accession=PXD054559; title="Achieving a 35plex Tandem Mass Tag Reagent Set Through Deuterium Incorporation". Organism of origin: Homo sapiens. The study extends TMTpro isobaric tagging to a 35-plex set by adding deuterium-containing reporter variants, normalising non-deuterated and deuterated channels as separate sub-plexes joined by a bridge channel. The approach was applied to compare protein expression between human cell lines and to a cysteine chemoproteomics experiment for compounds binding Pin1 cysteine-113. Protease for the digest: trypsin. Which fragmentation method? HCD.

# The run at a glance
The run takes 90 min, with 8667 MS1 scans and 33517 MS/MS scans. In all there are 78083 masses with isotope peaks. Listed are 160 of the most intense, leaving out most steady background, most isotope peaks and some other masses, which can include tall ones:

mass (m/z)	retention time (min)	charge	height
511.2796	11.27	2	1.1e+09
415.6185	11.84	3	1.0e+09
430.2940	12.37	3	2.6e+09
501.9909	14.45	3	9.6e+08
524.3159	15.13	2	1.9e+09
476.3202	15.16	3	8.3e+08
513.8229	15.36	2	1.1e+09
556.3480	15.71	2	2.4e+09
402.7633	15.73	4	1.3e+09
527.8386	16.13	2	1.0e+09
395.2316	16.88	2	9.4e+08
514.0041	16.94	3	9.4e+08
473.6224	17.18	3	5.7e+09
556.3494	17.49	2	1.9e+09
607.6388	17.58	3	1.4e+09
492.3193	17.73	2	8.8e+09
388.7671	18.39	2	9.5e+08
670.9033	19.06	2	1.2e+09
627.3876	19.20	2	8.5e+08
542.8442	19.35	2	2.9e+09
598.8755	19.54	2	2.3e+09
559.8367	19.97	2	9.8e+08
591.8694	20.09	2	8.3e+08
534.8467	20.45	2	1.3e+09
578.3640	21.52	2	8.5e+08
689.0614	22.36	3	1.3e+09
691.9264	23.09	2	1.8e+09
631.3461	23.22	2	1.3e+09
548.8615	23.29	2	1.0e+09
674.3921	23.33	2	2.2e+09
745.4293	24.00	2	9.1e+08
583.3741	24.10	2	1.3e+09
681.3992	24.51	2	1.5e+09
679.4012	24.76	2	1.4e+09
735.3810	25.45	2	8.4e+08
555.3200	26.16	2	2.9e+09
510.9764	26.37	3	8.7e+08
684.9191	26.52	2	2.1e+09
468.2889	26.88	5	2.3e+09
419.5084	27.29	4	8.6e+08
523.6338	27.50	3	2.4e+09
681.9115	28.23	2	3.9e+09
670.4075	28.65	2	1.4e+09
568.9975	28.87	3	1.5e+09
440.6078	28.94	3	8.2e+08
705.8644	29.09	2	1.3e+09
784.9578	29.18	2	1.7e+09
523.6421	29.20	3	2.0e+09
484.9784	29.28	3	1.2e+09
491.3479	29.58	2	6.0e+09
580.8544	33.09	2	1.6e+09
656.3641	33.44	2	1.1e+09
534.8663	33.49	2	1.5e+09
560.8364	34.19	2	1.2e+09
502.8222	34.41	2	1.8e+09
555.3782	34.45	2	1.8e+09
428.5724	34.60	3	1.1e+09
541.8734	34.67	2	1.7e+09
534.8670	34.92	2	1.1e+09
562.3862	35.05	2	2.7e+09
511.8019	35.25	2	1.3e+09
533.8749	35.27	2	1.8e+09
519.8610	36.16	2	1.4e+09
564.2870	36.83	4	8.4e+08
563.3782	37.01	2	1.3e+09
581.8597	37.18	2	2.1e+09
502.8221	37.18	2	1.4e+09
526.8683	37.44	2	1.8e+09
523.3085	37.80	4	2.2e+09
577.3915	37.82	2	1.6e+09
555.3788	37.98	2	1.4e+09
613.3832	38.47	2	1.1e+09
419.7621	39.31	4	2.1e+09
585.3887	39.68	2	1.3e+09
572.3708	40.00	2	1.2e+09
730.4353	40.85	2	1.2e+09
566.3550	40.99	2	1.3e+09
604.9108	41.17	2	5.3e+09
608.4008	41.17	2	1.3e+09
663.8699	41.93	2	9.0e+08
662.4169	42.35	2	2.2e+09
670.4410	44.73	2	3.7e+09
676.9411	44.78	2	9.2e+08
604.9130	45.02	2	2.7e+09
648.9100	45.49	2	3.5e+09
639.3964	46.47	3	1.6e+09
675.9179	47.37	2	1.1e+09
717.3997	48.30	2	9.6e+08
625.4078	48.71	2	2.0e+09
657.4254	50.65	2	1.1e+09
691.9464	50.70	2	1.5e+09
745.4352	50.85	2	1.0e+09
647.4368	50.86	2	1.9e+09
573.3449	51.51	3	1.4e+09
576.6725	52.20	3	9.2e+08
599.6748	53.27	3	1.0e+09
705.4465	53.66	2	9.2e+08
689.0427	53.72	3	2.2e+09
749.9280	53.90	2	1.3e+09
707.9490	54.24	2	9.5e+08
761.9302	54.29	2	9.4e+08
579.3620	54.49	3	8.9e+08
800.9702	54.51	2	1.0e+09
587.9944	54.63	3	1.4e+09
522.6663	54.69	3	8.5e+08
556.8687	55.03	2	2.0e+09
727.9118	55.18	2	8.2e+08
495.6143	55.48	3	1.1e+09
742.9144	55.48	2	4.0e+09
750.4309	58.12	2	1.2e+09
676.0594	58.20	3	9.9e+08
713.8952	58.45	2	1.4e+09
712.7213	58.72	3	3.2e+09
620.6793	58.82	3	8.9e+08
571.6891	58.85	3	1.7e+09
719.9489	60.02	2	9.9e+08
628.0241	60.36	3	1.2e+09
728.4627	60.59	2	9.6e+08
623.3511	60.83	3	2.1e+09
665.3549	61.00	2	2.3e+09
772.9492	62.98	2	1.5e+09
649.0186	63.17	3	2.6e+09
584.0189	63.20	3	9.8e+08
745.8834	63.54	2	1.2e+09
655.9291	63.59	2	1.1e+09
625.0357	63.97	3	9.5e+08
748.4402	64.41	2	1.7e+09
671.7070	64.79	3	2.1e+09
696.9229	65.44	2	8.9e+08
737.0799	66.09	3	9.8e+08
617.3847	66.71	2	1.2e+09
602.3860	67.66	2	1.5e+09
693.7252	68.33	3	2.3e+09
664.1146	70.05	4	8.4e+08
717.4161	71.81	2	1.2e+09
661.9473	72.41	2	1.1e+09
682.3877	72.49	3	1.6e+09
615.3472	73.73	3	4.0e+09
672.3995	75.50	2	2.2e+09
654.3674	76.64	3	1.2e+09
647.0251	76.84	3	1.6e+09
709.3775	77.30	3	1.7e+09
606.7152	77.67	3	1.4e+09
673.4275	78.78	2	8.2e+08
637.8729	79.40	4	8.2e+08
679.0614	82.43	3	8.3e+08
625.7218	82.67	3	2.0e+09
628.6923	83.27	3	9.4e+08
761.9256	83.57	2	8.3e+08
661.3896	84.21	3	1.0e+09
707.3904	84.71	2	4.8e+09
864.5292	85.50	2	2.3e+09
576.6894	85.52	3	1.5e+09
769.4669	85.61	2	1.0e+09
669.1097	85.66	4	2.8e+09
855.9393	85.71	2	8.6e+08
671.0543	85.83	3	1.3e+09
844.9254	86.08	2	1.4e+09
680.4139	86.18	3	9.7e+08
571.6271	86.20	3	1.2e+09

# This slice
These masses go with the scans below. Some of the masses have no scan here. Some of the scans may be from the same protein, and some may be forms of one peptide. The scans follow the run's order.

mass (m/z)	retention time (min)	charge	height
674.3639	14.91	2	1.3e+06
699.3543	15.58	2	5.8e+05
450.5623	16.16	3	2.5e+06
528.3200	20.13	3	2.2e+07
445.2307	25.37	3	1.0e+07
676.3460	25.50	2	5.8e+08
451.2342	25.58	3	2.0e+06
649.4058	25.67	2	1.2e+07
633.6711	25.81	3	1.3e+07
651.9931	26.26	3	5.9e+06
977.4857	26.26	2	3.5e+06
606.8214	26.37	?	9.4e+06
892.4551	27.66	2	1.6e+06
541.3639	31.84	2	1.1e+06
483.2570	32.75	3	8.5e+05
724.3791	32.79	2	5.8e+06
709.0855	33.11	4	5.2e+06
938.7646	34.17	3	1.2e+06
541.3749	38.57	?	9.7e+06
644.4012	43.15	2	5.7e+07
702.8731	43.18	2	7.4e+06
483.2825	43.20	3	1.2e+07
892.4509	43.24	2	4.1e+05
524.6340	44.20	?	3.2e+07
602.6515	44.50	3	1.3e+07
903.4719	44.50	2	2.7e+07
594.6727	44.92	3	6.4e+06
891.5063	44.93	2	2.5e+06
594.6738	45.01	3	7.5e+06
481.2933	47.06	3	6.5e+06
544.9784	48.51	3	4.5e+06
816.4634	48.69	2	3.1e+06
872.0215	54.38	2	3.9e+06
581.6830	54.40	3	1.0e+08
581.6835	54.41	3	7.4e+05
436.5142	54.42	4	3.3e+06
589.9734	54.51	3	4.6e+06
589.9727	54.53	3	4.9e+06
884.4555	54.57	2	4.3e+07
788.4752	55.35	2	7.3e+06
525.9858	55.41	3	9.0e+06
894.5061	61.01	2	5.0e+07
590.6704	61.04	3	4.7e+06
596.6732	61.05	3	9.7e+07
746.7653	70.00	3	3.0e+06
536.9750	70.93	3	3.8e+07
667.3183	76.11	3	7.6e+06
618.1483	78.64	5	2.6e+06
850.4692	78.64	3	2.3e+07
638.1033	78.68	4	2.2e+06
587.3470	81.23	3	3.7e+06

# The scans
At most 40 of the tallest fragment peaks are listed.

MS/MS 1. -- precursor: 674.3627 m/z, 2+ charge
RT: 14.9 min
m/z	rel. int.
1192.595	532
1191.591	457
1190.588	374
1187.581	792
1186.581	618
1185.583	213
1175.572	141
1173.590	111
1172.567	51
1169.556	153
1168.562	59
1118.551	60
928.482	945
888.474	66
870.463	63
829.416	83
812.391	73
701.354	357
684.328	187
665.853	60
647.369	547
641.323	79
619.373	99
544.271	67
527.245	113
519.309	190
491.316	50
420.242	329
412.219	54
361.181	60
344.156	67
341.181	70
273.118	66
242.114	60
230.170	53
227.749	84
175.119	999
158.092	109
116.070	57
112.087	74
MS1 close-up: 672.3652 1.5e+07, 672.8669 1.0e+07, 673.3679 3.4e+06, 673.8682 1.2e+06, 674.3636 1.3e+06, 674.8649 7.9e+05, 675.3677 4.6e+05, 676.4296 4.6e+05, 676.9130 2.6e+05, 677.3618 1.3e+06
Peptide: [+304.2071]-DVQPGSVADR (confidence 99%)
Protein: InaD-like protein (PATJ, Q8NI35)
Interpreted peaks: y1 = 175.12, y9 = 928.48, b3 = 647.37, y7 = 701.35, b1 = 420.24, b2 = 519.31, y7-17 = 684.33, int. PGSVAD = 527.25, y1-17 = 158.09, a3 = 619.37, y8 = 829.42, R-17 immonium = 112.09, y8-17 = 812.39, int. PGSV = 341.18, y3-17 = 344.16, b6 = 888.47, y2-17 = 273.12, b6-18 = 870.46, int. PGS = 242.11, p-17^2 = 665.85, y3 = 361.18, int. PGSVA = 412.22, a2 = 491.32

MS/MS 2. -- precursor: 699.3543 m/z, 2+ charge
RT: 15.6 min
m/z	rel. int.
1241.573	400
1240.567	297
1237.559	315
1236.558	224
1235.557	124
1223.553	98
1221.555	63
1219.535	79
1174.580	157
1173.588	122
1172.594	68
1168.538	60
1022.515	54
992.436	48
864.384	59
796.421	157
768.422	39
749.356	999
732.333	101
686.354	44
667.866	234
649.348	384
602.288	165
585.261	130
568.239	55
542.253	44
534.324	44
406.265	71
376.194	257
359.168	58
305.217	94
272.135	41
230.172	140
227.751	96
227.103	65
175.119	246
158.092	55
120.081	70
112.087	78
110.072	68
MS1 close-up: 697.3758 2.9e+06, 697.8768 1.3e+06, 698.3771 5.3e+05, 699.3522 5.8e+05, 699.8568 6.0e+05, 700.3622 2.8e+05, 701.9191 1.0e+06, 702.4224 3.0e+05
Peptide: [+304.2071]-TQDFPESNR (confidence 99%)
Protein: Fidgetin-like protein 1 (FIGNL1, Q6PIW4)
Interpreted peaks: y6 = 749.36, b3 = 649.35, y3 = 376.19, y1 = 175.12, y5 = 602.29, b4 = 796.42, y5-17 = 585.26, y6-17 = 732.33, cleaved tag = 305.22, R-17 immonium = 112.09, b1 = 406.27, F immonium = 120.08, int. PE = 227.10, y7 = 864.38, y3-17 = 359.17, y1-17 = 158.09, b6 = 1022.52, y8 = 992.44, b2 = 534.32, y2-17 = 272.14, a4 = 768.42

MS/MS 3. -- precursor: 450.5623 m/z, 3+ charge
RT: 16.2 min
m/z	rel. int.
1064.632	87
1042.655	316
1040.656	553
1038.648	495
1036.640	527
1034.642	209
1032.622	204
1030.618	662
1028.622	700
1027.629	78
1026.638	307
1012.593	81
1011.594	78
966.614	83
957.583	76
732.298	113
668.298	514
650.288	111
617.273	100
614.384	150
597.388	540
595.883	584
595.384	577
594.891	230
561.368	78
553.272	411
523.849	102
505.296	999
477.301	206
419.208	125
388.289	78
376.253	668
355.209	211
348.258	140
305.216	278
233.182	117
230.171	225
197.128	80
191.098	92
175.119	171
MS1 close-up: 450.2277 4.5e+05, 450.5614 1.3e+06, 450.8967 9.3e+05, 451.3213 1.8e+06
Peptide: [+304.2071]-AELDDT[-18.0106]PM[+15.9949]R (confidence 50%); alternatively [+304.2071]-AELDD[-18.0106]TPM[+15.9949]R (confidence 20%); alternatively [+304.2071]-AELD[-18.0106]DTPM[+15.9949]R (confidence 15%)
Localization is not certain.
Protein: Splicing factor, proline- and glutamine-rich (SFPQ, P23246)
Interpreted peaks, taking the likeliest candidate: b2 = 505.30, b1 = 376.25, y6-64 = 668.30, y5-64 = 553.27, cleaved tag = 305.22, y3-64 = 355.21, a2 = 477.30, y1 = 175.12, a1 = 348.26, y3 = 419.21, y6 = 732.30, y5 = 617.27

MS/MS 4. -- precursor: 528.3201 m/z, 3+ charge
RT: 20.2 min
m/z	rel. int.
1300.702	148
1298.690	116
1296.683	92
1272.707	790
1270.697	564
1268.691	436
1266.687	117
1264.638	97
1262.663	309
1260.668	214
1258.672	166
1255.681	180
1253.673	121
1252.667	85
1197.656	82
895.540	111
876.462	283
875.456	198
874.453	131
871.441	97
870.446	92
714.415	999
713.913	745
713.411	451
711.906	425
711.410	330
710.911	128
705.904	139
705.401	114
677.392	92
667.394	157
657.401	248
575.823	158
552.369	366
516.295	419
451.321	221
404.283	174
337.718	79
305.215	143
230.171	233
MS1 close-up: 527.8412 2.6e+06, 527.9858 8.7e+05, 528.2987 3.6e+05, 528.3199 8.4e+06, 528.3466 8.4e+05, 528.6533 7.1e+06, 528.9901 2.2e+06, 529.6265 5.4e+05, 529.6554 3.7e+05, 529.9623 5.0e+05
Peptide: [+304.2071]-VGGRLEDTK[+304.2071] (confidence 99%)
Protein: T-complex protein 1 subunit epsilon (CCT5, P48643)
Interpreted peaks: b7^2 = 516.30, y2 = 552.37, b4-17 = 657.40, y1 = 451.32, b1 = 404.28, y3 = 667.39, cleaved tag = 305.22, b4^2 = 337.72

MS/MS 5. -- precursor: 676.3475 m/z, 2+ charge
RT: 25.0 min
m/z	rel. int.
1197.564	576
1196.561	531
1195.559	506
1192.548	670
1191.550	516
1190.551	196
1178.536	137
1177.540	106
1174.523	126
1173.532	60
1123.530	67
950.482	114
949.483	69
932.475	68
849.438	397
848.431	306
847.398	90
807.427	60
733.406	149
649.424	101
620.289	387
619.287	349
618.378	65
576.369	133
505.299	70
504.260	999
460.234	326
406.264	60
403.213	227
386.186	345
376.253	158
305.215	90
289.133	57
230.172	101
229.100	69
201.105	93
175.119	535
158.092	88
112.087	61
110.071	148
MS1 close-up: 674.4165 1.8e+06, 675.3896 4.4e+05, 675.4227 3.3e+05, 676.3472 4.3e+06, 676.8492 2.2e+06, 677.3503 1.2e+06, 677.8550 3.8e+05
Peptide: [+304.2071]-AELDDTPMR (confidence 99%)
Protein: Splicing factor, proline- and glutamine-rich (SFPQ, P23246)
Interpreted peaks: y4 = 504.26, y1 = 175.12, y5 = 619.29, y3-17 = 386.19, b5 = 848.43, y3 = 403.21, b1 = 376.25, b4 = 733.41, y7 = 847.40, cleaved tag = 305.22, y1-17 = 158.09, b2 = 505.30, b6 = 949.48, b3 = 618.38, R-17 immonium = 112.09, y2-17 = 289.13

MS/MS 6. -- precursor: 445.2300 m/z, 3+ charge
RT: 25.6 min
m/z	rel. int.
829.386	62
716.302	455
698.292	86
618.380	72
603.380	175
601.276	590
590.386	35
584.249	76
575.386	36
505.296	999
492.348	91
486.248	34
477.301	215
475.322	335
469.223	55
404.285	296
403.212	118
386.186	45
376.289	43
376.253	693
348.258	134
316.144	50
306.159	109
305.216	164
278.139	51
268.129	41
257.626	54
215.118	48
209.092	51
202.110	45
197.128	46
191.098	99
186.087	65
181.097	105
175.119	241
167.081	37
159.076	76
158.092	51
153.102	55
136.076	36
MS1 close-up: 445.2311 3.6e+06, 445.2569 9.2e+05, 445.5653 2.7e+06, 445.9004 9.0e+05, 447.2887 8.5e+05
Against scan 5, this peptide measures about 18.01 Da lighter. The peaks in common include that scan's b1, b2, b3, y1 and y3. Shifted by that mass: that scan's y4 to 486.25, y5 to 601.28, y7 to 829.39.
Peptide: [+304.2071]-AELDDT[-18.0106]PMR (confidence 85%); alternatively anything else (confidence 15%)
Protein: Splicing factor, proline- and glutamine-rich (SFPQ, P23246)
Interpreted peaks: b2 = 505.30, b1 = 376.25, y5 = 601.28, y6 = 716.30, y1 = 175.12, a2 = 477.30, cleaved tag = 305.22, a1 = 348.26, y3 = 403.21, y2 = 306.16, int. T[-18.0106]P = 181.10, y6-18 = 698.29, y5-17 = 584.25, b3 = 618.38, y7 = 829.39, y4-17 = 469.22, int. T[-18.0106]P-28 = 153.10, y1-17 = 158.09, y3^2 = 202.11, y3-17 = 386.19, a3 = 590.39, y4 = 486.25

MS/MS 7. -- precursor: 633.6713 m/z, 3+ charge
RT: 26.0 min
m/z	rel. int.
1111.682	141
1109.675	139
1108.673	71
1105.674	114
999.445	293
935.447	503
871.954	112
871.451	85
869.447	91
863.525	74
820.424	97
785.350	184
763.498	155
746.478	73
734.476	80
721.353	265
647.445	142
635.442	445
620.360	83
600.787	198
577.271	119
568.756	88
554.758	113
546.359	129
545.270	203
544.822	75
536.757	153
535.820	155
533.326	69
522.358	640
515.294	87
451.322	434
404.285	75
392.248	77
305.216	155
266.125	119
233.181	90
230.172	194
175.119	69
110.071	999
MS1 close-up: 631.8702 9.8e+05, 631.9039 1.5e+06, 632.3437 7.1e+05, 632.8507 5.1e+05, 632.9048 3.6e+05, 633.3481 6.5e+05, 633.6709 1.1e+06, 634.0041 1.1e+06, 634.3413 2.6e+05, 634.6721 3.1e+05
Peptide: [+304.2071]-SM[+15.9949]MDVDHQIAK[+304.2071] (confidence 55%); alternatively [+304.2071]-SMM[+15.9949]DVDHQIAK[+304.2071] (confidence 45%)
Localization is not certain.
Protein: T-complex protein 1 subunit epsilon (CCT5, P48643)
Interpreted peaks, taking the likeliest candidate: H immonium = 110.07, y2 = 522.36, b6-64 = 935.45, y3 = 635.44, y1 = 451.32, b6 = 999.45, b4-64 = 721.35, b4 = 785.35, cleaved tag = 305.22, y4 = 763.50, int. HQ = 266.13, b5-64 = 820.42, b7^2 = 568.76, b1 = 392.25, y4-17 = 746.48

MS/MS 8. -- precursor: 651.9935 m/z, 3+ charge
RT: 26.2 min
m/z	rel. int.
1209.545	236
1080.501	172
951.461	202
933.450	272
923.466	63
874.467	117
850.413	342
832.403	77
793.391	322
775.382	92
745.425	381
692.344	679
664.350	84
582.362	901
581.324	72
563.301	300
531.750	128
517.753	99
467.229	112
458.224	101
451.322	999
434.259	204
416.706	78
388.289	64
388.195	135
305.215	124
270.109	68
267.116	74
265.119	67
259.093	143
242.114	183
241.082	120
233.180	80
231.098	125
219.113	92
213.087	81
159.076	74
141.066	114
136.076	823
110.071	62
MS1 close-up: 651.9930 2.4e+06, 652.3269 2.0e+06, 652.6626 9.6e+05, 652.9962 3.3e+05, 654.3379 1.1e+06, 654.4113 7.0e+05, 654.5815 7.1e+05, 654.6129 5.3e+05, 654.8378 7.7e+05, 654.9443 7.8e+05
Peptide: [+304.2071]-EEETGTEEYMK[+304.2071] (confidence 99%)
Protein: Insulin receptor substrate 1 (IRS1, P35568)
Interpreted peaks: y1 = 451.32, y2 = 582.36, Y immonium = 136.08, b3 = 692.34, y3 = 745.43, b5 = 850.41, b4 = 793.39, b2 = 563.30, b6-18 = 933.45, b8 = 1209.55, b1 = 434.26, b6 = 951.46, b7 = 1080.50, int. EE = 259.09, int. ET = 231.10, cleaved tag = 305.22, int. EE-18 = 241.08, y4 = 874.47, int. TG-18 = 141.07, b4-18 = 775.38, a3 = 664.35, int. ET-18 = 213.09, b5-18 = 832.40, int. TG = 159.08, a6 = 923.47

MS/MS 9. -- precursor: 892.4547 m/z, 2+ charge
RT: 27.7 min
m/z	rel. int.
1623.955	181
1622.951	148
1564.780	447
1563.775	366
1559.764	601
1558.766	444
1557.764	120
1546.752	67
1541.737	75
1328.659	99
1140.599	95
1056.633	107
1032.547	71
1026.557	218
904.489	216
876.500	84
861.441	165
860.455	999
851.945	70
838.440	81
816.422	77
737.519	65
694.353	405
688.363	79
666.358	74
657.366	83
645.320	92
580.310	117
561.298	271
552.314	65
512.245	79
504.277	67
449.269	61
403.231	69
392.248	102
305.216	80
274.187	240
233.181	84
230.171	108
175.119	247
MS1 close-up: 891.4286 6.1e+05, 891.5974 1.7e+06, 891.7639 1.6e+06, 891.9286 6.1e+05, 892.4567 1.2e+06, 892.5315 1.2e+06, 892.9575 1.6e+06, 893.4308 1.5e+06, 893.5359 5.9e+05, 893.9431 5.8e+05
Peptide: [+304.2071]-SGMNPIQTM[+15.9949]TEVR (confidence 99%)
Protein: T-complex protein 1 subunit epsilon (CCT5, P48643)
Interpreted peaks: p-64^2 = 860.46, b4 = 694.35, y1 = 175.12, y2 = 274.19, y9-64 = 1026.56, b6 = 904.49, b3 = 580.31, b1 = 392.25, y12-64 = 1328.66, y10-64 = 1140.60, a6 = 876.50, cleaved tag = 305.22, y6-64 = 688.36, y7-64 = 816.42, a4 = 666.36, b7 = 1032.55, y3 = 403.23, y4 = 504.28, a3 = 552.31, b2 = 449.27

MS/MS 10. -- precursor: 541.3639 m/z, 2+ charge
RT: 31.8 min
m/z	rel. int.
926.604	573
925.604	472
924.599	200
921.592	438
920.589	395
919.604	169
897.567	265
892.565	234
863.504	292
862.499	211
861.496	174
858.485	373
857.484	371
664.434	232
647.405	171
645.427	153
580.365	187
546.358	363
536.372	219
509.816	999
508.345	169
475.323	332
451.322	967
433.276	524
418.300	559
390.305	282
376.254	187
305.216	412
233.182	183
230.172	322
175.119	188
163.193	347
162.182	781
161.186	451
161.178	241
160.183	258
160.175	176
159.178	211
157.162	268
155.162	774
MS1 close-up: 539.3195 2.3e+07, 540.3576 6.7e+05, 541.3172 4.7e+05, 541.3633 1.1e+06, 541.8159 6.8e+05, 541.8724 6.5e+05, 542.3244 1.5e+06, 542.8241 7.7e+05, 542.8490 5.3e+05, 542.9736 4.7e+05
Peptide: unidentified

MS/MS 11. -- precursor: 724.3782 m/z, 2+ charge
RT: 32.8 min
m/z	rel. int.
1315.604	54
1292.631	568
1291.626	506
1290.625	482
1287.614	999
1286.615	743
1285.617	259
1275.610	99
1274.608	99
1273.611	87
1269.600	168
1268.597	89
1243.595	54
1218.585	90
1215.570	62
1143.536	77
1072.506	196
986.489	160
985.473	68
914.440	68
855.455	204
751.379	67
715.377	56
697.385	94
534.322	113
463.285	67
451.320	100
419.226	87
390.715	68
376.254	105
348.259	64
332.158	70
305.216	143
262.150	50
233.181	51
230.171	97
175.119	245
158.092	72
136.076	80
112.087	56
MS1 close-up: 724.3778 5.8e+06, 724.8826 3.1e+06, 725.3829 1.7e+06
Peptide: [+304.2071]-ASAYTGMLSSR (confidence 99%)
Protein: InaD-like protein (PATJ, Q8NI35)
Interpreted peaks: y1 = 175.12, b6 = 855.46, y10 = 1072.51, b7 = 986.49, cleaved tag = 305.22, b3 = 534.32, b1 = 376.25, b4 = 697.39, Y immonium = 136.08, y1-17 = 158.09, y3-17 = 332.16, y9 = 985.47, y8 = 914.44, b2 = 463.29, y7 = 751.38, a1 = 348.26, p-18^2 = 715.38, R-17 immonium = 112.09, y2 = 262.15

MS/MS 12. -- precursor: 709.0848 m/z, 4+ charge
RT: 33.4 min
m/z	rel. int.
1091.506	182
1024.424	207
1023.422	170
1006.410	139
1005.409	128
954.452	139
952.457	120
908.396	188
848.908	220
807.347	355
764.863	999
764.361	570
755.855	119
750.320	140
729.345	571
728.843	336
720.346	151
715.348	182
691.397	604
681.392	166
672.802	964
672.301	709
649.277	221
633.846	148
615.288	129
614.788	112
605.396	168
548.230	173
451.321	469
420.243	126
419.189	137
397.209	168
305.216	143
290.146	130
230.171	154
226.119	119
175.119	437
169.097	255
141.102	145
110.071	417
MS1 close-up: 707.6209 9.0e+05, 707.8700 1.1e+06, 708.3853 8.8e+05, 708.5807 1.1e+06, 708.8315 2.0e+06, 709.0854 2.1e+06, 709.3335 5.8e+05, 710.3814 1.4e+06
Peptide: [+304.2071]-DNGEFSHHDLAPALDTGTTEEDR with an M+2 precursor (confidence 99%)
Protein: Nuclear pore complex protein Nup107 (NUP107, P57740)
Interpreted peaks: b11^2 isotope = 764.86, b9^2 isotope = 672.80, b9^2 = 672.30, b10^2 isotope = 729.35, b11^2 = 764.36, y1 = 175.12, H immonium = 110.07, y7 = 807.35, b10^2 = 728.84, int. AP = 169.10, y5 = 649.28, y9 isotope = 1024.42, y8 = 908.40, b7 = 1091.51, y4 = 548.23, y9 = 1023.42, int. DLAP = 397.21, b4 = 720.35, int. AP-28 = 141.10, cleaved tag = 305.22, y6 = 750.32, b6 = 954.45, y9-18 isotope = 1006.41, y3 = 419.19, y2 = 290.15, b8^2 isotope = 615.29, y9-18 = 1005.41, b1 = 420.24, b11-17^2 = 755.86, b8^2 = 614.79

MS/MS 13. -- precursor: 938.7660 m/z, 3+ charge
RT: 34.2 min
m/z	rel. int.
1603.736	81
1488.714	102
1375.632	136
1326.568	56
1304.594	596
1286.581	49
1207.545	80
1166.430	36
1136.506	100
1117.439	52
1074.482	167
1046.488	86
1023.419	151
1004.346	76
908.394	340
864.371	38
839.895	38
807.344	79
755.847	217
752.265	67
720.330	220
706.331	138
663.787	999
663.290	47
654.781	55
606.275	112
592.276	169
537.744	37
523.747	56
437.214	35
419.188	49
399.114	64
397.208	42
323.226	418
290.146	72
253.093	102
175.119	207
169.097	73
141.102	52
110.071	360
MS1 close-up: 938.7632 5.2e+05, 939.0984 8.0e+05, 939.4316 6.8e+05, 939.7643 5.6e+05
Peptide: [+304.2071]-DN[-17.0265]GEFSHHDLAPALDTGTTEEDR (confidence 65%); alternatively anything else (confidence 35%)
Protein: Nuclear pore complex protein Nup107 (NUP107, P57740), if the peptide is right
Interpreted peaks: b9^2 = 663.79, y12 = 1304.59, H immonium = 110.07, y8 = 908.39, b10^2 = 720.33, b11^2 = 755.85, y1 = 175.12, b7 = 1074.48, y9 = 1023.42, y13 = 1375.63, b8^2 = 606.28, int. HD = 253.09, y14 = 1488.71, y10 = 1136.51, a7 = 1046.49, y15 = 1603.74, y11 = 1207.55, y7 = 807.34, int. AP = 169.10, y2 = 290.15, b9 = 1326.57, b9-18^2 = 654.78, int. AP-28 = 141.10, y3 = 419.19, y12-18 = 1286.58, int. DLAP = 397.21, b13^2 = 839.90, b7^2 = 537.74, int. HDLA = 437.21

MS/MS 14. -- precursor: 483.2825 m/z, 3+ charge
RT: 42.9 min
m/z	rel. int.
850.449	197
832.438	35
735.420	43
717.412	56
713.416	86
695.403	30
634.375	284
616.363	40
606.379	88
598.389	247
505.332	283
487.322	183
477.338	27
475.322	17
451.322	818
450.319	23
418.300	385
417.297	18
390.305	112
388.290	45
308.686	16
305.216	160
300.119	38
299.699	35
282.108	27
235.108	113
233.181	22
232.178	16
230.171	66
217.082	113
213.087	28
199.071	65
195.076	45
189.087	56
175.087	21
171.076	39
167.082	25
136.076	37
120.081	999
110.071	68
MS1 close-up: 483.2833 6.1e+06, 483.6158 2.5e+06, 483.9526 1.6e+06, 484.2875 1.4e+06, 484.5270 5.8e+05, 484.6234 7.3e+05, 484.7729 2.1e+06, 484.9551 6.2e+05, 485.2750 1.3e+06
Peptide: [+304.2071]-LSETDFK[+304.2071] (confidence 99%)
Protein: Pre-mRNA-splicing regulator WTAP (WTAP, Q15007)
Interpreted peaks: F immonium = 120.08, y1 = 451.32, b1 = 418.30, b3 = 634.38, b2 = 505.33, y2 = 598.39, b5 = 850.45, b2-18 = 487.32, cleaved tag = 305.22, int. SE = 217.08, a1 = 390.31, a3 = 606.38, y3 = 713.42, int. SE-18 = 199.07, int. SE-28 = 189.09, b4-18 = 717.41, b4 = 735.42, b3-18 = 616.36, y2^2 = 299.70, b5-18 = 832.44, y3-18 = 695.40, a2 = 477.34

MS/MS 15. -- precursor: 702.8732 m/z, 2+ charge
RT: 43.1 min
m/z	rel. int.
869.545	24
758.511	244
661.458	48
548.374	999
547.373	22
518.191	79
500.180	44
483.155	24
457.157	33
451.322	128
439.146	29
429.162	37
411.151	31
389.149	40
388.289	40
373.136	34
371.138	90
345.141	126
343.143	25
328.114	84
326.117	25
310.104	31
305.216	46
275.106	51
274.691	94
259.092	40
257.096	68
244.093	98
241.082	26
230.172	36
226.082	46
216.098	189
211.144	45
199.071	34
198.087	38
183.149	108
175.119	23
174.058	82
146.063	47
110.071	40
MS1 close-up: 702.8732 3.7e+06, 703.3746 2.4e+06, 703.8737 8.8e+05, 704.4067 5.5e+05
Peptide: [+42.0106]-MTNEEPLPK[+304.2071] (confidence 99%)
Protein: Pre-mRNA-splicing regulator WTAP (WTAP, Q15007)
Interpreted peaks: y2 = 548.37, y4 = 758.51, int. TN = 216.10, y1 = 451.32, int. TNE = 345.14, int. PL-28 = 183.15, int. NE = 244.09, b3-18 = 371.14, b1 = 174.06, b4 = 518.19, b2-18 = 257.10, b2 = 275.11, y3 = 661.46, a1 = 146.06, cleaved tag = 305.22, int. NE-18 = 226.08, int. PL = 211.14, b4-18 = 500.18, int. EE = 259.09, b3 = 389.15, int. TN-18 = 198.09, int. NEE = 373.14, int. EE-18 = 241.08, y5-18 = 869.55

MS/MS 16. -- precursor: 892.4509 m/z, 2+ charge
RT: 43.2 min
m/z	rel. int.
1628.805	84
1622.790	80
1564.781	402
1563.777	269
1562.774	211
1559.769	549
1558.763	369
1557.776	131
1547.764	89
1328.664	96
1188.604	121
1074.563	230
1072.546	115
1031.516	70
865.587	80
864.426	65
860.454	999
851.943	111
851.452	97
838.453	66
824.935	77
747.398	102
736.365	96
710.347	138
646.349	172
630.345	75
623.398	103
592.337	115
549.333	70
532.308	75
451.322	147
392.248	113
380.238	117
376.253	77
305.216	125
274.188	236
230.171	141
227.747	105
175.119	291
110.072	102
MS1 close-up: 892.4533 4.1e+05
The same precursor as scan 9, but 16 min later. A modification may sit on another residue here, which would move the fragments between the two sites. Recurring here: scan 9's b1, y1 and y2.
Peptide: [+304.2071]-SGM[+15.9949]NPIQTMTEVR (confidence 99%)
Protein: T-complex protein 1 subunit epsilon (CCT5, P48643)
Interpreted peaks: p-64^2 = 860.45, y1 = 175.12, y2 = 274.19, y9 = 1074.56, b4-64 = 646.35, b4 = 710.35, cleaved tag = 305.22, y10 = 1188.60, b1 = 392.25, y12-64 = 1328.66, y6 = 736.37, b3-64 = 532.31, b7-17 = 1031.52, y7 = 864.43

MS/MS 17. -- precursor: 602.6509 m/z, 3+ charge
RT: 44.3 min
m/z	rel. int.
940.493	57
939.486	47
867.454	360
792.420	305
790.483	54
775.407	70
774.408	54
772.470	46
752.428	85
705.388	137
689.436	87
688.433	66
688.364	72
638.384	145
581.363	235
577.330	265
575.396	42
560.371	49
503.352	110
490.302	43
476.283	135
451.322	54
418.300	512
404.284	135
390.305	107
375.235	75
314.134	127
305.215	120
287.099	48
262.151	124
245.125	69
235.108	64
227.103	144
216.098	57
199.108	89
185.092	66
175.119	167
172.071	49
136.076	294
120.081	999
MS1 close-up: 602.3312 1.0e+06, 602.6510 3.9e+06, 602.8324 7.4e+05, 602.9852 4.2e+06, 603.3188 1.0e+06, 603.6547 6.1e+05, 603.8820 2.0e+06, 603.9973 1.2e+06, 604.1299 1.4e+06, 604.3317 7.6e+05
Peptide: [+304.2071]-LYGNDFSQTTISR (confidence 99%)
Protein: POU domain, class 2, transcription factor 1 (POU2F1, P14859) (or a close relative)
Interpreted peaks: F immonium = 120.08, b1 = 418.30, b5 = 867.45, y7 = 792.42, Y immonium = 136.08, y5 = 577.33, b2 = 581.36, y1 = 175.12, b3 = 638.38, y6 = 705.39, y4 = 476.28, y2 = 262.15, cleaved tag = 305.22, a1 = 390.31, b4 = 752.43, y3 = 375.24, y6-17 = 688.36, y2-17 = 245.13, int. FS = 235.11, int. SQ = 216.10, y7-18 = 774.41, int. GN = 172.07, int. GND = 287.10, y8 = 939.49

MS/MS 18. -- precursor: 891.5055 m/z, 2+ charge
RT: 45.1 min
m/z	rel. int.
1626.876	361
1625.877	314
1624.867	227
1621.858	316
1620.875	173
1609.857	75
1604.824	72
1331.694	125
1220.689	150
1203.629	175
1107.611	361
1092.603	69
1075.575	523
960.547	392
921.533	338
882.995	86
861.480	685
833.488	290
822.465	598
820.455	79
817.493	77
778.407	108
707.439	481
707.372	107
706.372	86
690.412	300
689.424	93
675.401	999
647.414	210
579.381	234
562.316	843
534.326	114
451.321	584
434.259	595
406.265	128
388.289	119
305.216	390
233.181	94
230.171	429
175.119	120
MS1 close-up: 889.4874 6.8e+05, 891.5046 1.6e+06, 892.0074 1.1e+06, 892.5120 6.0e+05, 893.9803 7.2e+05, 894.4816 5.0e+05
Peptide: [+304.2071]-EQLWVDQQK[+304.2071] (confidence 99%)
Protein: Fidgetin-like protein 1 (FIGNL1, Q6PIW4)
Interpreted peaks: b3 = 675.40, b2 = 562.32, b4 = 861.48, y4 = 822.47, b1 = 434.26, y1 = 451.32, b6 = 1075.58, y3 = 707.44, b5 = 960.55, cleaved tag = 305.22, y6 = 1107.61, y5 = 921.53, y3-17 = 690.41, a4 = 833.49, y2 = 579.38, b7 = 1203.63, y7 = 1220.69, a1 = 406.27, b8 = 1331.69, a2 = 534.33, y3-18 = 689.42, p-17^2 = 883.00

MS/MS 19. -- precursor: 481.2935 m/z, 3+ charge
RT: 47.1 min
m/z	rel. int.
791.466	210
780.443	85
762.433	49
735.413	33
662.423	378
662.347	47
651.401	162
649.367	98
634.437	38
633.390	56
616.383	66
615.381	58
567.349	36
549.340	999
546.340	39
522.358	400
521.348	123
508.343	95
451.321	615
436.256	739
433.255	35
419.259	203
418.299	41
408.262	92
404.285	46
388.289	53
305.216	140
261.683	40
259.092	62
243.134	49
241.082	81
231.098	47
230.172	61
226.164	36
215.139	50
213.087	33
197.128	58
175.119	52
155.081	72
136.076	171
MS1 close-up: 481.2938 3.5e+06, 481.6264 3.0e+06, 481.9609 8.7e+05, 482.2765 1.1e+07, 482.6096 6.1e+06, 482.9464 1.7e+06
Peptide: [+304.2071]-MIIEEAK[+304.2071] (confidence 60%); alternatively [+304.2071]-MLLEEAK[+304.2071] (confidence 35%)
The I/L forms fit the peaks equally well.
Protein: T-complex protein 1 subunit epsilon (CCT5, P48643) (or a close relative)
Interpreted peaks, taking the likeliest candidate: b2 = 549.34, b1 = 436.26, y1 = 451.32, y2 = 522.36, b3 = 662.42, b4 = 791.47, y3 = 651.40, cleaved tag = 305.22, a2 = 521.35, a1 = 408.26, y4 = 780.44, int. EE-18 = 241.08, int. EE = 259.09, y3-18 = 633.39, int. IE-28 = 215.14, int. IE = 243.13, y4-18 = 762.43, int. EE-28 = 231.10, y2^2 = 261.68, y1^2 = 226.16

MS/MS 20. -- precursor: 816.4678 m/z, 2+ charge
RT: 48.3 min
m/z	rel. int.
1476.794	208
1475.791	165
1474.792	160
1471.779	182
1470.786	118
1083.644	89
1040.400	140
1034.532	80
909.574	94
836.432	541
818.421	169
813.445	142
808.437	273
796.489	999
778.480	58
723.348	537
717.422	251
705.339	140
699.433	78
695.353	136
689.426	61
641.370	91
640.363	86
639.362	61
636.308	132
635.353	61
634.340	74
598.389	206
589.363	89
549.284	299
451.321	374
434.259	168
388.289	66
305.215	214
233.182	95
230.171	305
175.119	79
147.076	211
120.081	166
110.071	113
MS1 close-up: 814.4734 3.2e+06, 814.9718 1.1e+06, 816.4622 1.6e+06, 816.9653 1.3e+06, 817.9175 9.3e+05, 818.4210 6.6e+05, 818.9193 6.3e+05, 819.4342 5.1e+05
Peptide: [+304.2071]-EDSSLPTFK[+304.2071] (confidence 90%)
Protein: Fidgetin-like protein 1 (FIGNL1, Q6PIW4)
Interpreted peaks: y4 = 796.49, b5 = 836.43, b4 = 723.35, y1 = 451.32, b2 = 549.28, a5 = 808.44, cleaved tag = 305.22, y2 = 598.39, b5-18 = 818.42, b1 = 434.26, F immonium = 120.08, b4-18 = 705.34, a4 = 695.35, y5 = 909.57, y7 = 1083.64, b7 = 1034.53, y3 = 699.43, y4-18 = 778.48

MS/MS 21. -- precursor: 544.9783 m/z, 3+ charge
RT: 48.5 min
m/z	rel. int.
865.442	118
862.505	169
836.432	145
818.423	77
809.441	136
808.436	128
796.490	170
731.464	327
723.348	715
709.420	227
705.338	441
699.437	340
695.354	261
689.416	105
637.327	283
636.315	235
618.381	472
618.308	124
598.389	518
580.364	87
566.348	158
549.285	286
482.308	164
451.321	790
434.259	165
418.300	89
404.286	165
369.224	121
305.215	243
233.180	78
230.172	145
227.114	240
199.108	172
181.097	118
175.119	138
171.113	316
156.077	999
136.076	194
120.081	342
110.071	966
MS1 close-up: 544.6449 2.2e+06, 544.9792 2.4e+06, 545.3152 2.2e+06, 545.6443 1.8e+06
Peptide: [+304.2071]-EDSSLPTFK[+304.2071] with an M+1 precursor (confidence 99%)
Protein: Fidgetin-like protein 1 (FIGNL1, Q6PIW4)
Interpreted peaks: y1 = 451.32, b4 = 723.35, y2 = 598.39, b4-18 = 705.34, F immonium = 120.08, y3 = 699.44, b2 = 549.29, a4 = 695.35, cleaved tag = 305.22, b3 = 636.32, y4 = 796.49, b1 = 434.26, b5 = 836.43, a5 isotope = 809.44, a5 = 808.44, b3-18 = 618.31, b5-18 = 818.42

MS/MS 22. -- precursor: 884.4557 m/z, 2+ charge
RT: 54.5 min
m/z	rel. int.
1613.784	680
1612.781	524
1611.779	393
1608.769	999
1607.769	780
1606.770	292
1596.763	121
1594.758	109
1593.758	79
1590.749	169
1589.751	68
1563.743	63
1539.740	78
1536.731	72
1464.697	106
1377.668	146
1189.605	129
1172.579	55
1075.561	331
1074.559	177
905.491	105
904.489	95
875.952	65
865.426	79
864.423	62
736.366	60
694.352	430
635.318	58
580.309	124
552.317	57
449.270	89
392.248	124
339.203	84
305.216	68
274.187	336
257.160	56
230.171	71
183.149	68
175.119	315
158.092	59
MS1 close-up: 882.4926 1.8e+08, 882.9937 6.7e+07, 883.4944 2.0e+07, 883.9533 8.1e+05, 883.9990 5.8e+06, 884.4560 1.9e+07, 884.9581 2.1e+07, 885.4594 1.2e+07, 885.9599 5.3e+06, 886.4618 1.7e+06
Against scan 16, this peptide measures about 15.99 Da lighter. Recurring here: scan 16's b1, y1, y2, y6, y7 and y9. Moved by the same mass: scan 16's b4 to 694.35.
Peptide: [+304.2071]-SGMNPIQTMTEVR (confidence 99%)
Protein: T-complex protein 1 subunit epsilon (CCT5, P48643)
Interpreted peaks: b4 = 694.35, y2 = 274.19, y1 = 175.12, y9 = 1074.56, b1 = 392.25, b3 = 580.31, b6 isotope = 905.49, b6 = 904.49, b2 = 449.27, int. PIQ = 339.20, cleaved tag = 305.22, p-17^2 = 875.95, y7 = 864.42, y6 = 736.37, y1-17 = 158.09, y5 = 635.32, a3 = 552.32, y2-17 = 257.16

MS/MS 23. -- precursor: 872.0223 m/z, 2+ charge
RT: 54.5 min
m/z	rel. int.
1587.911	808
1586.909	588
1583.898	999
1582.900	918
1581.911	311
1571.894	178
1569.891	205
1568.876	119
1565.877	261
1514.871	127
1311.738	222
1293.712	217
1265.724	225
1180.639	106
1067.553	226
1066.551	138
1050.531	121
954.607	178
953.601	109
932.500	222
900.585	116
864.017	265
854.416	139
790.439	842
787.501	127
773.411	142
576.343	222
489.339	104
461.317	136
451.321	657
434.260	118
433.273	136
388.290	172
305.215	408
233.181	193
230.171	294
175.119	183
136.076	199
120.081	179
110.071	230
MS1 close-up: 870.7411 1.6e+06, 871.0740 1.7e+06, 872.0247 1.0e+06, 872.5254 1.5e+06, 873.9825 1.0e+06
Peptide: [+304.2071]-RDVDFELIK[+304.2071] (confidence 98%)
Protein: T-complex protein 1 subunit epsilon (CCT5, P48643)
Interpreted peaks: b4 = 790.44, y1 = 451.32, cleaved tag = 305.22, b2 = 576.34, F immonium = 120.08, b4-17 = 773.41, b6 = 1066.55, b1 = 461.32, y5 = 953.60

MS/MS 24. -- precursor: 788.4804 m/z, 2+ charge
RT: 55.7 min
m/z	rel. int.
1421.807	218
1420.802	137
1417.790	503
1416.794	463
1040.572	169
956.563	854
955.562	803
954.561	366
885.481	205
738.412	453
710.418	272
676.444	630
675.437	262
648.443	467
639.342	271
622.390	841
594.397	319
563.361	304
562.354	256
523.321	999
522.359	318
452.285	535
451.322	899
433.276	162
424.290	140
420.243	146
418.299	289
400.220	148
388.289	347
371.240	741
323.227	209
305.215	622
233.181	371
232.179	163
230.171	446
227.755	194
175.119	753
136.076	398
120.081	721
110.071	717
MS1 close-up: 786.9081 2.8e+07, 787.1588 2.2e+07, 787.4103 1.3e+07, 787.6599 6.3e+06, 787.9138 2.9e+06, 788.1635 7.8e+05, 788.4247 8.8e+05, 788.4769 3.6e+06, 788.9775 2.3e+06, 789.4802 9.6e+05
Peptide: [+304.2071]-FAVPTYAAK[+304.2071] (confidence 90%)
Protein: Disintegrin and metalloproteinase domain-containing protein 9 (ADAM9, Q13443)
Interpreted peaks: b2 = 523.32, y1 = 451.32, b3 = 622.39, F immonium = 120.08, cleaved tag = 305.22, b1 = 452.29, Y immonium = 136.08, y6 = 954.56, a3 = 594.40, y2 = 522.36, a1 = 424.29

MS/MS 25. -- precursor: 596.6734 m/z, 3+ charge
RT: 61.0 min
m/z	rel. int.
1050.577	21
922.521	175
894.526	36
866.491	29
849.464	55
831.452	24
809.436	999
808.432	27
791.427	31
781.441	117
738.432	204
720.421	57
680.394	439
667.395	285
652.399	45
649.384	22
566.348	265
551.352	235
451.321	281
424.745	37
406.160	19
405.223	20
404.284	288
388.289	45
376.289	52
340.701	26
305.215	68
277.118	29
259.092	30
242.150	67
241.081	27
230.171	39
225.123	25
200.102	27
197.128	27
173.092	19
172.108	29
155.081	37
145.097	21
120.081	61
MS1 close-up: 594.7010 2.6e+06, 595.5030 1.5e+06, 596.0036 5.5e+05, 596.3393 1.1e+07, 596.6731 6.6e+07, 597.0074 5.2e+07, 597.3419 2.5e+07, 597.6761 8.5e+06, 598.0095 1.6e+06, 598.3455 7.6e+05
Peptide: [+304.2071]-VFEELQATDK[+304.2071] (confidence 99%)
Protein: Nuclear pore complex protein Nup107 (NUP107, P57740)
Interpreted peaks: b4 = 809.44, b3 = 680.39, b1 = 404.28, y3 = 667.40, y1 = 451.32, y2 = 566.35, b2 = 551.35, y4 = 738.43, b5 = 922.52, a4 = 781.44, cleaved tag = 305.22, int. LQ = 242.15, F immonium = 120.08, y4-18 = 720.42, y5-17 = 849.46, a1 = 376.29, a3 = 652.40, y5-18^2 = 424.75, int. AT-18 = 155.08, a5 = 894.53, b4-18 = 791.43, int. EE = 259.09, int. QA-28 = 172.11, int. FE = 277.12, y5 = 866.49, int. EE-18 = 241.08, int. QA = 200.10, y3-18 = 649.38, b6 = 1050.58, int. AT-28 = 145.10, int. FEE = 406.16, int. AT = 173.09

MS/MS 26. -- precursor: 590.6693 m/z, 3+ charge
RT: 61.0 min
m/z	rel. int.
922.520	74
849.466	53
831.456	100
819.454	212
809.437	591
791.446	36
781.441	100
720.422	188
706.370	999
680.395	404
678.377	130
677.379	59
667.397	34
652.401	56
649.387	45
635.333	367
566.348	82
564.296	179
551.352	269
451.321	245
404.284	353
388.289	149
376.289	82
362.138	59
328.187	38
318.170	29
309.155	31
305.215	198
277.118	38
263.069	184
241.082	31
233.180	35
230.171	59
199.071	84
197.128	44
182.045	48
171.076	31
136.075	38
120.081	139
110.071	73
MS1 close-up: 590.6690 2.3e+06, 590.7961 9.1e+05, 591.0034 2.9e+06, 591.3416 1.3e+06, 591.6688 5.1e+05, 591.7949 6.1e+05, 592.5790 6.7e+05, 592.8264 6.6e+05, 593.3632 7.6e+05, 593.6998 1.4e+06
Compared with scan 25, this peptide measures about 18.01 Da lighter. The peaks in common include scan 25's b1, b2, b3, b4, b5, y1 and y2. Moved by the same mass: scan 25's y3 to 649.39, y4 to 720.42.
Peptide: [+304.2071]-VFEELQAT[-18.0106]DK[+304.2071] (confidence 85%); alternatively anything else (confidence 15%)
Protein: Nuclear pore complex protein Nup107 (NUP107, P57740)
Interpreted peaks: b4 = 809.44, b3 = 680.40, b1 = 404.28, b2 = 551.35, y1 = 451.32, cleaved tag = 305.22, y4 = 720.42, F immonium = 120.08, y5-17 = 831.46, a4 = 781.44, int. T[-18.0106]D = 199.07, a1 = 376.29, y2 = 566.35, b5 = 922.52, a3 = 652.40, y3 = 649.39, int. FE = 277.12, int. T[-18.0106]D-28 = 171.08

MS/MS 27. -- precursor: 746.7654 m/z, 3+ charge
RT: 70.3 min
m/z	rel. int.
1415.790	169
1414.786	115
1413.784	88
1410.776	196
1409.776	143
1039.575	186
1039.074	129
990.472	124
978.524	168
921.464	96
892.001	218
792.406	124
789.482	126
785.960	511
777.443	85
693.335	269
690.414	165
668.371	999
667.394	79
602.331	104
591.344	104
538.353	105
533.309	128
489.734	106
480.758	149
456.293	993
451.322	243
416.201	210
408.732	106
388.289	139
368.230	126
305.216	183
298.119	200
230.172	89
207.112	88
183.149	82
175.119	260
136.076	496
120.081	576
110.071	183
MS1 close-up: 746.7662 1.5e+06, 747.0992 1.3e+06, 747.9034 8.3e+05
Peptide: [+304.2071]-VGSVRPLVTELDPDAPIR (confidence 55%); alternatively anything else (confidence 45%)
Protein: Nuclear pore complex protein Nup107 (NUP107, P57740), if the peptide is right
Interpreted peaks: y6 = 668.37, y4 = 456.29, b12^2 = 785.96, y1 = 175.12, b14^2 = 892.00, cleaved tag = 305.22, y3-17 = 368.23, b12-17^2 = 777.44

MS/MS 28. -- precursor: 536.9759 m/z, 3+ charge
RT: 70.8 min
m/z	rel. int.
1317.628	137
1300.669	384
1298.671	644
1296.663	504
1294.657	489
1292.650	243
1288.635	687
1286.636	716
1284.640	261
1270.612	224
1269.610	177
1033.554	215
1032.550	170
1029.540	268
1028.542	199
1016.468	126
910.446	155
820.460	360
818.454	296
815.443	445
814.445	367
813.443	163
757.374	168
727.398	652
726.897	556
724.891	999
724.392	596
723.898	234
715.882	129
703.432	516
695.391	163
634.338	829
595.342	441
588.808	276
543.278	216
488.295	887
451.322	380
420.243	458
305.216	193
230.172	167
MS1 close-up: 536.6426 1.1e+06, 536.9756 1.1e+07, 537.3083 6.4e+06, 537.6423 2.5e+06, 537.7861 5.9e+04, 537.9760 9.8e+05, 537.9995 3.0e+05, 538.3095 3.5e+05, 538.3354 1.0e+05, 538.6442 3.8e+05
Peptide: no confident match

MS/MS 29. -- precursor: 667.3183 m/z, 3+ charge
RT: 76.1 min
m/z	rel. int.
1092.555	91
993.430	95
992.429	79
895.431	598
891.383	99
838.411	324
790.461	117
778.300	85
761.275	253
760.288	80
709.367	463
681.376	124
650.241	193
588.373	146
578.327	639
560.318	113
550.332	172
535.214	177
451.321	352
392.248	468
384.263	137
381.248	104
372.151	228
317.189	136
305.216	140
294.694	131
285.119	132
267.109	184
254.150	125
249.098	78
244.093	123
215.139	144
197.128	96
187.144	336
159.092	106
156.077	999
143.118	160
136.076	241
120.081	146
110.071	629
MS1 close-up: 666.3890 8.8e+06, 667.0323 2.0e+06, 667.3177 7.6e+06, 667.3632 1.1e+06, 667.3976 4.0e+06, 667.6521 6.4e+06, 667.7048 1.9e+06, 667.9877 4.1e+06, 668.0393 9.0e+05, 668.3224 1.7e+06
Peptide: [+304.2071]-SWMEGLTLQDYSEH (confidence 99%)
Protein: 26S proteasome non-ATPase regulatory subunit 14 (PSMD14, O00487)
Interpreted peaks: y1 = 156.08, b2 = 578.33, H immonium = 110.07, b5 = 895.43, b1 = 392.25, b3 = 709.37, int. LT-28 = 187.14, b4 = 838.41, y6-17 = 761.28, Y immonium = 136.08, y3 = 372.15, y5 = 650.24, y2-18 = 267.11, y4 = 535.21, a2 = 550.33, int. LT = 215.14, cleaved tag = 305.22, y2 = 285.12, a3 = 681.38, int. QD = 244.09, b2-18 = 560.32, W immonium = 159.09, y7 = 891.38, int. LT-18 = 197.13, y8 isotope = 993.43, y6 = 778.30, y6-18 = 760.29, y8 = 992.43

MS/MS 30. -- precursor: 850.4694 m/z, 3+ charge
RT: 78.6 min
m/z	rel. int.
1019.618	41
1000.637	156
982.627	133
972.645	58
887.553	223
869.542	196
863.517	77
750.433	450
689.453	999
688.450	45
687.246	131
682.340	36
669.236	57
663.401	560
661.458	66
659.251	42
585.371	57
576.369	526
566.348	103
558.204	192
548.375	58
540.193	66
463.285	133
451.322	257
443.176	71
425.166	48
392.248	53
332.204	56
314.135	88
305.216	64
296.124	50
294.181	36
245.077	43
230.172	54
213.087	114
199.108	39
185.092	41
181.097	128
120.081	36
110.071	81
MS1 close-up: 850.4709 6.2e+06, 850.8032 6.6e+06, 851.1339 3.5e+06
Peptide: [+304.2071]-SALLPTIPDTEDEISPDK[+304.2071] (confidence 99%)
Protein: Protein cereblon (CRBN, Q96SW2)
Interpreted peaks: b4 = 689.45, y3 = 663.40, b3 = 576.37, y4 = 750.43, y1 = 451.32, b6 = 887.55, b6-18 = 869.54, int. PDTED = 558.20, b7 = 1000.64, b7-18 = 982.63, b2 = 463.29, int. PDTEDE = 687.25, int. PT-18 = 181.10, int. PD = 213.09, y2 = 566.35, int. PDT = 314.14, y5 = 863.52, int. PDTE = 443.18, a4 = 661.46, cleaved tag = 305.22, a3 = 548.38, a7 = 972.65, y3^2 = 332.20, b1 = 392.25, int. PDT-18 = 296.12, int. ED = 245.08, int. SP = 185.09, int. PT = 199.11

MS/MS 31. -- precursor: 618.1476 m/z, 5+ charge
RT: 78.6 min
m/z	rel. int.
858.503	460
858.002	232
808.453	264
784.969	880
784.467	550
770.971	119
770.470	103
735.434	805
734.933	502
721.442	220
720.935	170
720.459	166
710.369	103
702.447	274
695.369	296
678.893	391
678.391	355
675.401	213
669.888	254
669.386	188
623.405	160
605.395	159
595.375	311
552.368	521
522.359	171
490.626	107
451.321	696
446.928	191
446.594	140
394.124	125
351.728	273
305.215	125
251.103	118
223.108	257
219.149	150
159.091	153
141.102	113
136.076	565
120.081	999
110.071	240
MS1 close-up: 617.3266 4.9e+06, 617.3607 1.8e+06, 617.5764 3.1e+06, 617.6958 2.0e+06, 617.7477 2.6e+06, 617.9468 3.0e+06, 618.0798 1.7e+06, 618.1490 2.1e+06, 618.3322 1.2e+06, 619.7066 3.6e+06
Peptide: [+304.2071]-FIRPLHEGTLVFVASYDDPATK[+304.2071] with an M+2 precursor (confidence 90%)
Protein: Protein FAM3A (FAM3A, P98173)
Interpreted peaks: F immonium = 120.08, b11^2 isotope = 784.97, b10^2 isotope = 735.43, y1 = 451.32, Y immonium = 136.08, b11^2 = 784.47, y2 = 552.37, b10^2 = 734.93, b12^2 isotope = 858.50, b9^2 isotope = 678.89, b9^2 = 678.39, y4-18 = 702.45, y4-18^2 = 351.73, int. SY-28 = 223.11, b9-18^2 isotope = 669.89, H immonium = 110.07, b12^2 = 858.00, b9-18^2 = 669.39, y4 = 720.46, y3 = 623.41, y3-18 = 605.40, cleaved tag = 305.22, int. YDD = 394.12, int. SY = 251.10

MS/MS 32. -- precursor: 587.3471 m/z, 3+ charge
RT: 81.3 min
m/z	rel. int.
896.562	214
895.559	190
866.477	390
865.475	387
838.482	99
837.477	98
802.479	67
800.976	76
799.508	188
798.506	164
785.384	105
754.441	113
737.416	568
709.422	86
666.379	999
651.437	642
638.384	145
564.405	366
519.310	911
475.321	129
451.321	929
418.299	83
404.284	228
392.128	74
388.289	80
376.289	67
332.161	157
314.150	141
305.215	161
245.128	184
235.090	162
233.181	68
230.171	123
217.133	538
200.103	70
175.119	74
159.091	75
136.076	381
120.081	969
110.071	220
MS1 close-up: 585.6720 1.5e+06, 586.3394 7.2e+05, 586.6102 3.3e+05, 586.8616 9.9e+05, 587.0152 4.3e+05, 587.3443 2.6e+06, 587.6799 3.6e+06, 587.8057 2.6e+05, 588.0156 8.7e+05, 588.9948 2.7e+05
Peptide: [+304.2071]-VDFAQPFSLK[+304.2071] (confidence 99%)
Protein: Glycerol-3-phosphate acyltransferase 1, mitochondrial (GPAM, Q9HCL2)
Interpreted peaks: b3 = 666.38, F immonium = 120.08, y1 = 451.32, b2 = 519.31, y3 = 651.44, b4 = 737.42, int. PF-28 = 217.13, b5 isotope = 866.48, b5 = 865.48, y2 = 564.41, b1 = 404.28, y5 isotope = 896.56, y5 = 895.56, int. PF = 245.13, y4 = 798.51, cleaved tag = 305.22, int. PFS = 332.16, a3 = 638.38, int. PFS-18 = 314.15, a5 isotope = 838.48, a5 = 837.48, a4 = 709.42, int. AQ = 200.10, a1 = 376.29

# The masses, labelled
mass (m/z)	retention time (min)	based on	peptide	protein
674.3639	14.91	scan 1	[+304.2071]-DVQPGSVADR	PATJ
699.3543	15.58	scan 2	[+304.2071]-TQDFPESNR	FIGNL1
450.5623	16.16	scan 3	[+304.2071]-AELDDT[-18.0106]PM[+15.9949]R (site uncertain)	SFPQ
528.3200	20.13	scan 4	[+304.2071]-VGGRLEDTK[+304.2071]	CCT5
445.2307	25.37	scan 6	[+304.2071]-AELDDT[-18.0106]PMR	SFPQ
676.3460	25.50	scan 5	[+304.2071]-AELDDTPMR	SFPQ
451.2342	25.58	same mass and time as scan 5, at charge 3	[+304.2071]-AELDDTPMR	SFPQ
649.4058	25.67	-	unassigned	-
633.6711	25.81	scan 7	[+304.2071]-SM[+15.9949]MDVDHQIAK[+304.2071] (site uncertain)	CCT5
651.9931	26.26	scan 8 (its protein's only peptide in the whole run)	[+304.2071]-EEETGTEEYMK[+304.2071]	IRS1 (rests on one peptide)
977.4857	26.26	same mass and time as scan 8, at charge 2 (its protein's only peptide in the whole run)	[+304.2071]-EEETGTEEYMK[+304.2071]	IRS1 (rests on one peptide)
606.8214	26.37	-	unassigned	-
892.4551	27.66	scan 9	[+304.2071]-SGMNPIQTM[+15.9949]TEVR	CCT5
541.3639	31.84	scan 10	unassigned	-
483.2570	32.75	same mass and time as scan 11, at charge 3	[+304.2071]-ASAYTGMLSSR	PATJ
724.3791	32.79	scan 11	[+304.2071]-ASAYTGMLSSR	PATJ
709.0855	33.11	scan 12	[+304.2071]-DNGEFSHHDLAPALDTGTTEEDR with an M+2 precursor	NUP107
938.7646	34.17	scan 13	[+304.2071]-DN[-17.0265]GEFSHHDLAPALDTGTTEEDR (uncertain)	NUP107, if the peptide is right
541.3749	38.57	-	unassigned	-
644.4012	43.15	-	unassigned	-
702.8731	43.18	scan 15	[+42.0106]-MTNEEPLPK[+304.2071]	WTAP
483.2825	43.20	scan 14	[+304.2071]-LSETDFK[+304.2071]	WTAP
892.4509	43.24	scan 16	[+304.2071]-SGM[+15.9949]NPIQTMTEVR	CCT5
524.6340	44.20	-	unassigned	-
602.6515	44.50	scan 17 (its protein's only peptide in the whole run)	[+304.2071]-LYGNDFSQTTISR	POU2F1 (or a close relative) (rests on one peptide)
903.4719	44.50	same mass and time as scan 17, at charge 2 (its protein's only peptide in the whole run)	[+304.2071]-LYGNDFSQTTISR	POU2F1 (or a close relative) (rests on one peptide)
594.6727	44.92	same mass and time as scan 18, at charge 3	[+304.2071]-EQLWVDQQK[+304.2071]	FIGNL1
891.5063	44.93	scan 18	[+304.2071]-EQLWVDQQK[+304.2071]	FIGNL1
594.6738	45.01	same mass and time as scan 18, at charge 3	[+304.2071]-EQLWVDQQK[+304.2071]	FIGNL1
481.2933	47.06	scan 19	[+304.2071]-MIIEEAK[+304.2071] (I or L uncertain)	CCT5 (or a close relative)
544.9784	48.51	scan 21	[+304.2071]-EDSSLPTFK[+304.2071] with an M+1 precursor	FIGNL1
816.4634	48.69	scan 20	[+304.2071]-EDSSLPTFK[+304.2071]	FIGNL1
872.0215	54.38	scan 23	[+304.2071]-RDVDFELIK[+304.2071]	CCT5
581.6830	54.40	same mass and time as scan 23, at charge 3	[+304.2071]-RDVDFELIK[+304.2071]	CCT5
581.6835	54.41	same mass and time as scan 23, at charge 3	[+304.2071]-RDVDFELIK[+304.2071]	CCT5
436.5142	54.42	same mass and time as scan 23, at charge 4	[+304.2071]-RDVDFELIK[+304.2071]	CCT5
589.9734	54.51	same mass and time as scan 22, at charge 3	[+304.2071]-SGMNPIQTMTEVR	CCT5
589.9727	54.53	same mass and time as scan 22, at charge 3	[+304.2071]-SGMNPIQTMTEVR	CCT5
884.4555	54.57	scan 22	[+304.2071]-SGMNPIQTMTEVR	CCT5
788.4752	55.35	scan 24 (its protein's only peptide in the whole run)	[+304.2071]-FAVPTYAAK[+304.2071]	ADAM9 (rests on one peptide)
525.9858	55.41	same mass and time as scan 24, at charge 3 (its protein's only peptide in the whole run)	[+304.2071]-FAVPTYAAK[+304.2071]	ADAM9 (rests on one peptide)
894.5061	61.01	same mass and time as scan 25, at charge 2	[+304.2071]-VFEELQATDK[+304.2071]	NUP107
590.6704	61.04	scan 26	[+304.2071]-VFEELQAT[-18.0106]DK[+304.2071]	NUP107
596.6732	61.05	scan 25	[+304.2071]-VFEELQATDK[+304.2071]	NUP107
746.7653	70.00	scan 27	[+304.2071]-VGSVRPLVTELDPDAPIR (uncertain)	NUP107, if the peptide is right
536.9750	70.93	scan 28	unassigned	-
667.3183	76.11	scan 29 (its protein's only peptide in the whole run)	[+304.2071]-SWMEGLTLQDYSEH	PSMD14 (rests on one peptide)
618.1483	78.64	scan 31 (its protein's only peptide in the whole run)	[+304.2071]-FIRPLHEGTLVFVASYDDPATK[+304.2071] with an M+2 precursor	FAM3A (rests on one peptide)
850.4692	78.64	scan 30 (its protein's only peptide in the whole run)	[+304.2071]-SALLPTIPDTEDEISPDK[+304.2071]	CRBN (rests on one peptide)
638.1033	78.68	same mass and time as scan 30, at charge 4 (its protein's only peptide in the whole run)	[+304.2071]-SALLPTIPDTEDEISPDK[+304.2071]	CRBN (rests on one peptide)
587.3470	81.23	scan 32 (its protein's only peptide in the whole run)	[+304.2071]-VDFAQPFSLK[+304.2071]	GPAM (rests on one peptide)

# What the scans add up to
- Scans 1 and 11: 2 peptides of InaD-like protein (PATJ, Q8NI35). These scans cover residues 166-175 and 1028-1038 of its 1801 residues.
- Scans 2, 18, 20 and 21: 3 peptides of Fidgetin-like protein 1 (FIGNL1, Q6PIW4). These scans cover residues 173-181, 288-296 and 300-308 of its 674 residues.
- Scans 4, 7, 9, 16, 19, 22 and 23: 5 peptides of T-complex protein 1 subunit epsilon (CCT5, P48643). These scans cover residues 79-89, 202-210, 215-223, 393-399 and 466-478 of its 541 residues. 1 of the peptides could also come from a close relative.
- Scans 12, 25 and 26: 2 peptides of Nuclear pore complex protein Nup107 (NUP107, P57740). These scans cover residues 492-501 and 647-669 of its 925 residues. Scans 13 and 27 may belong here too.
- Scans 14 and 15: 2 peptides of Pre-mRNA-splicing regulator WTAP (WTAP, Q15007). These scans cover residues 1-9 and 13-19 of its 396 residues.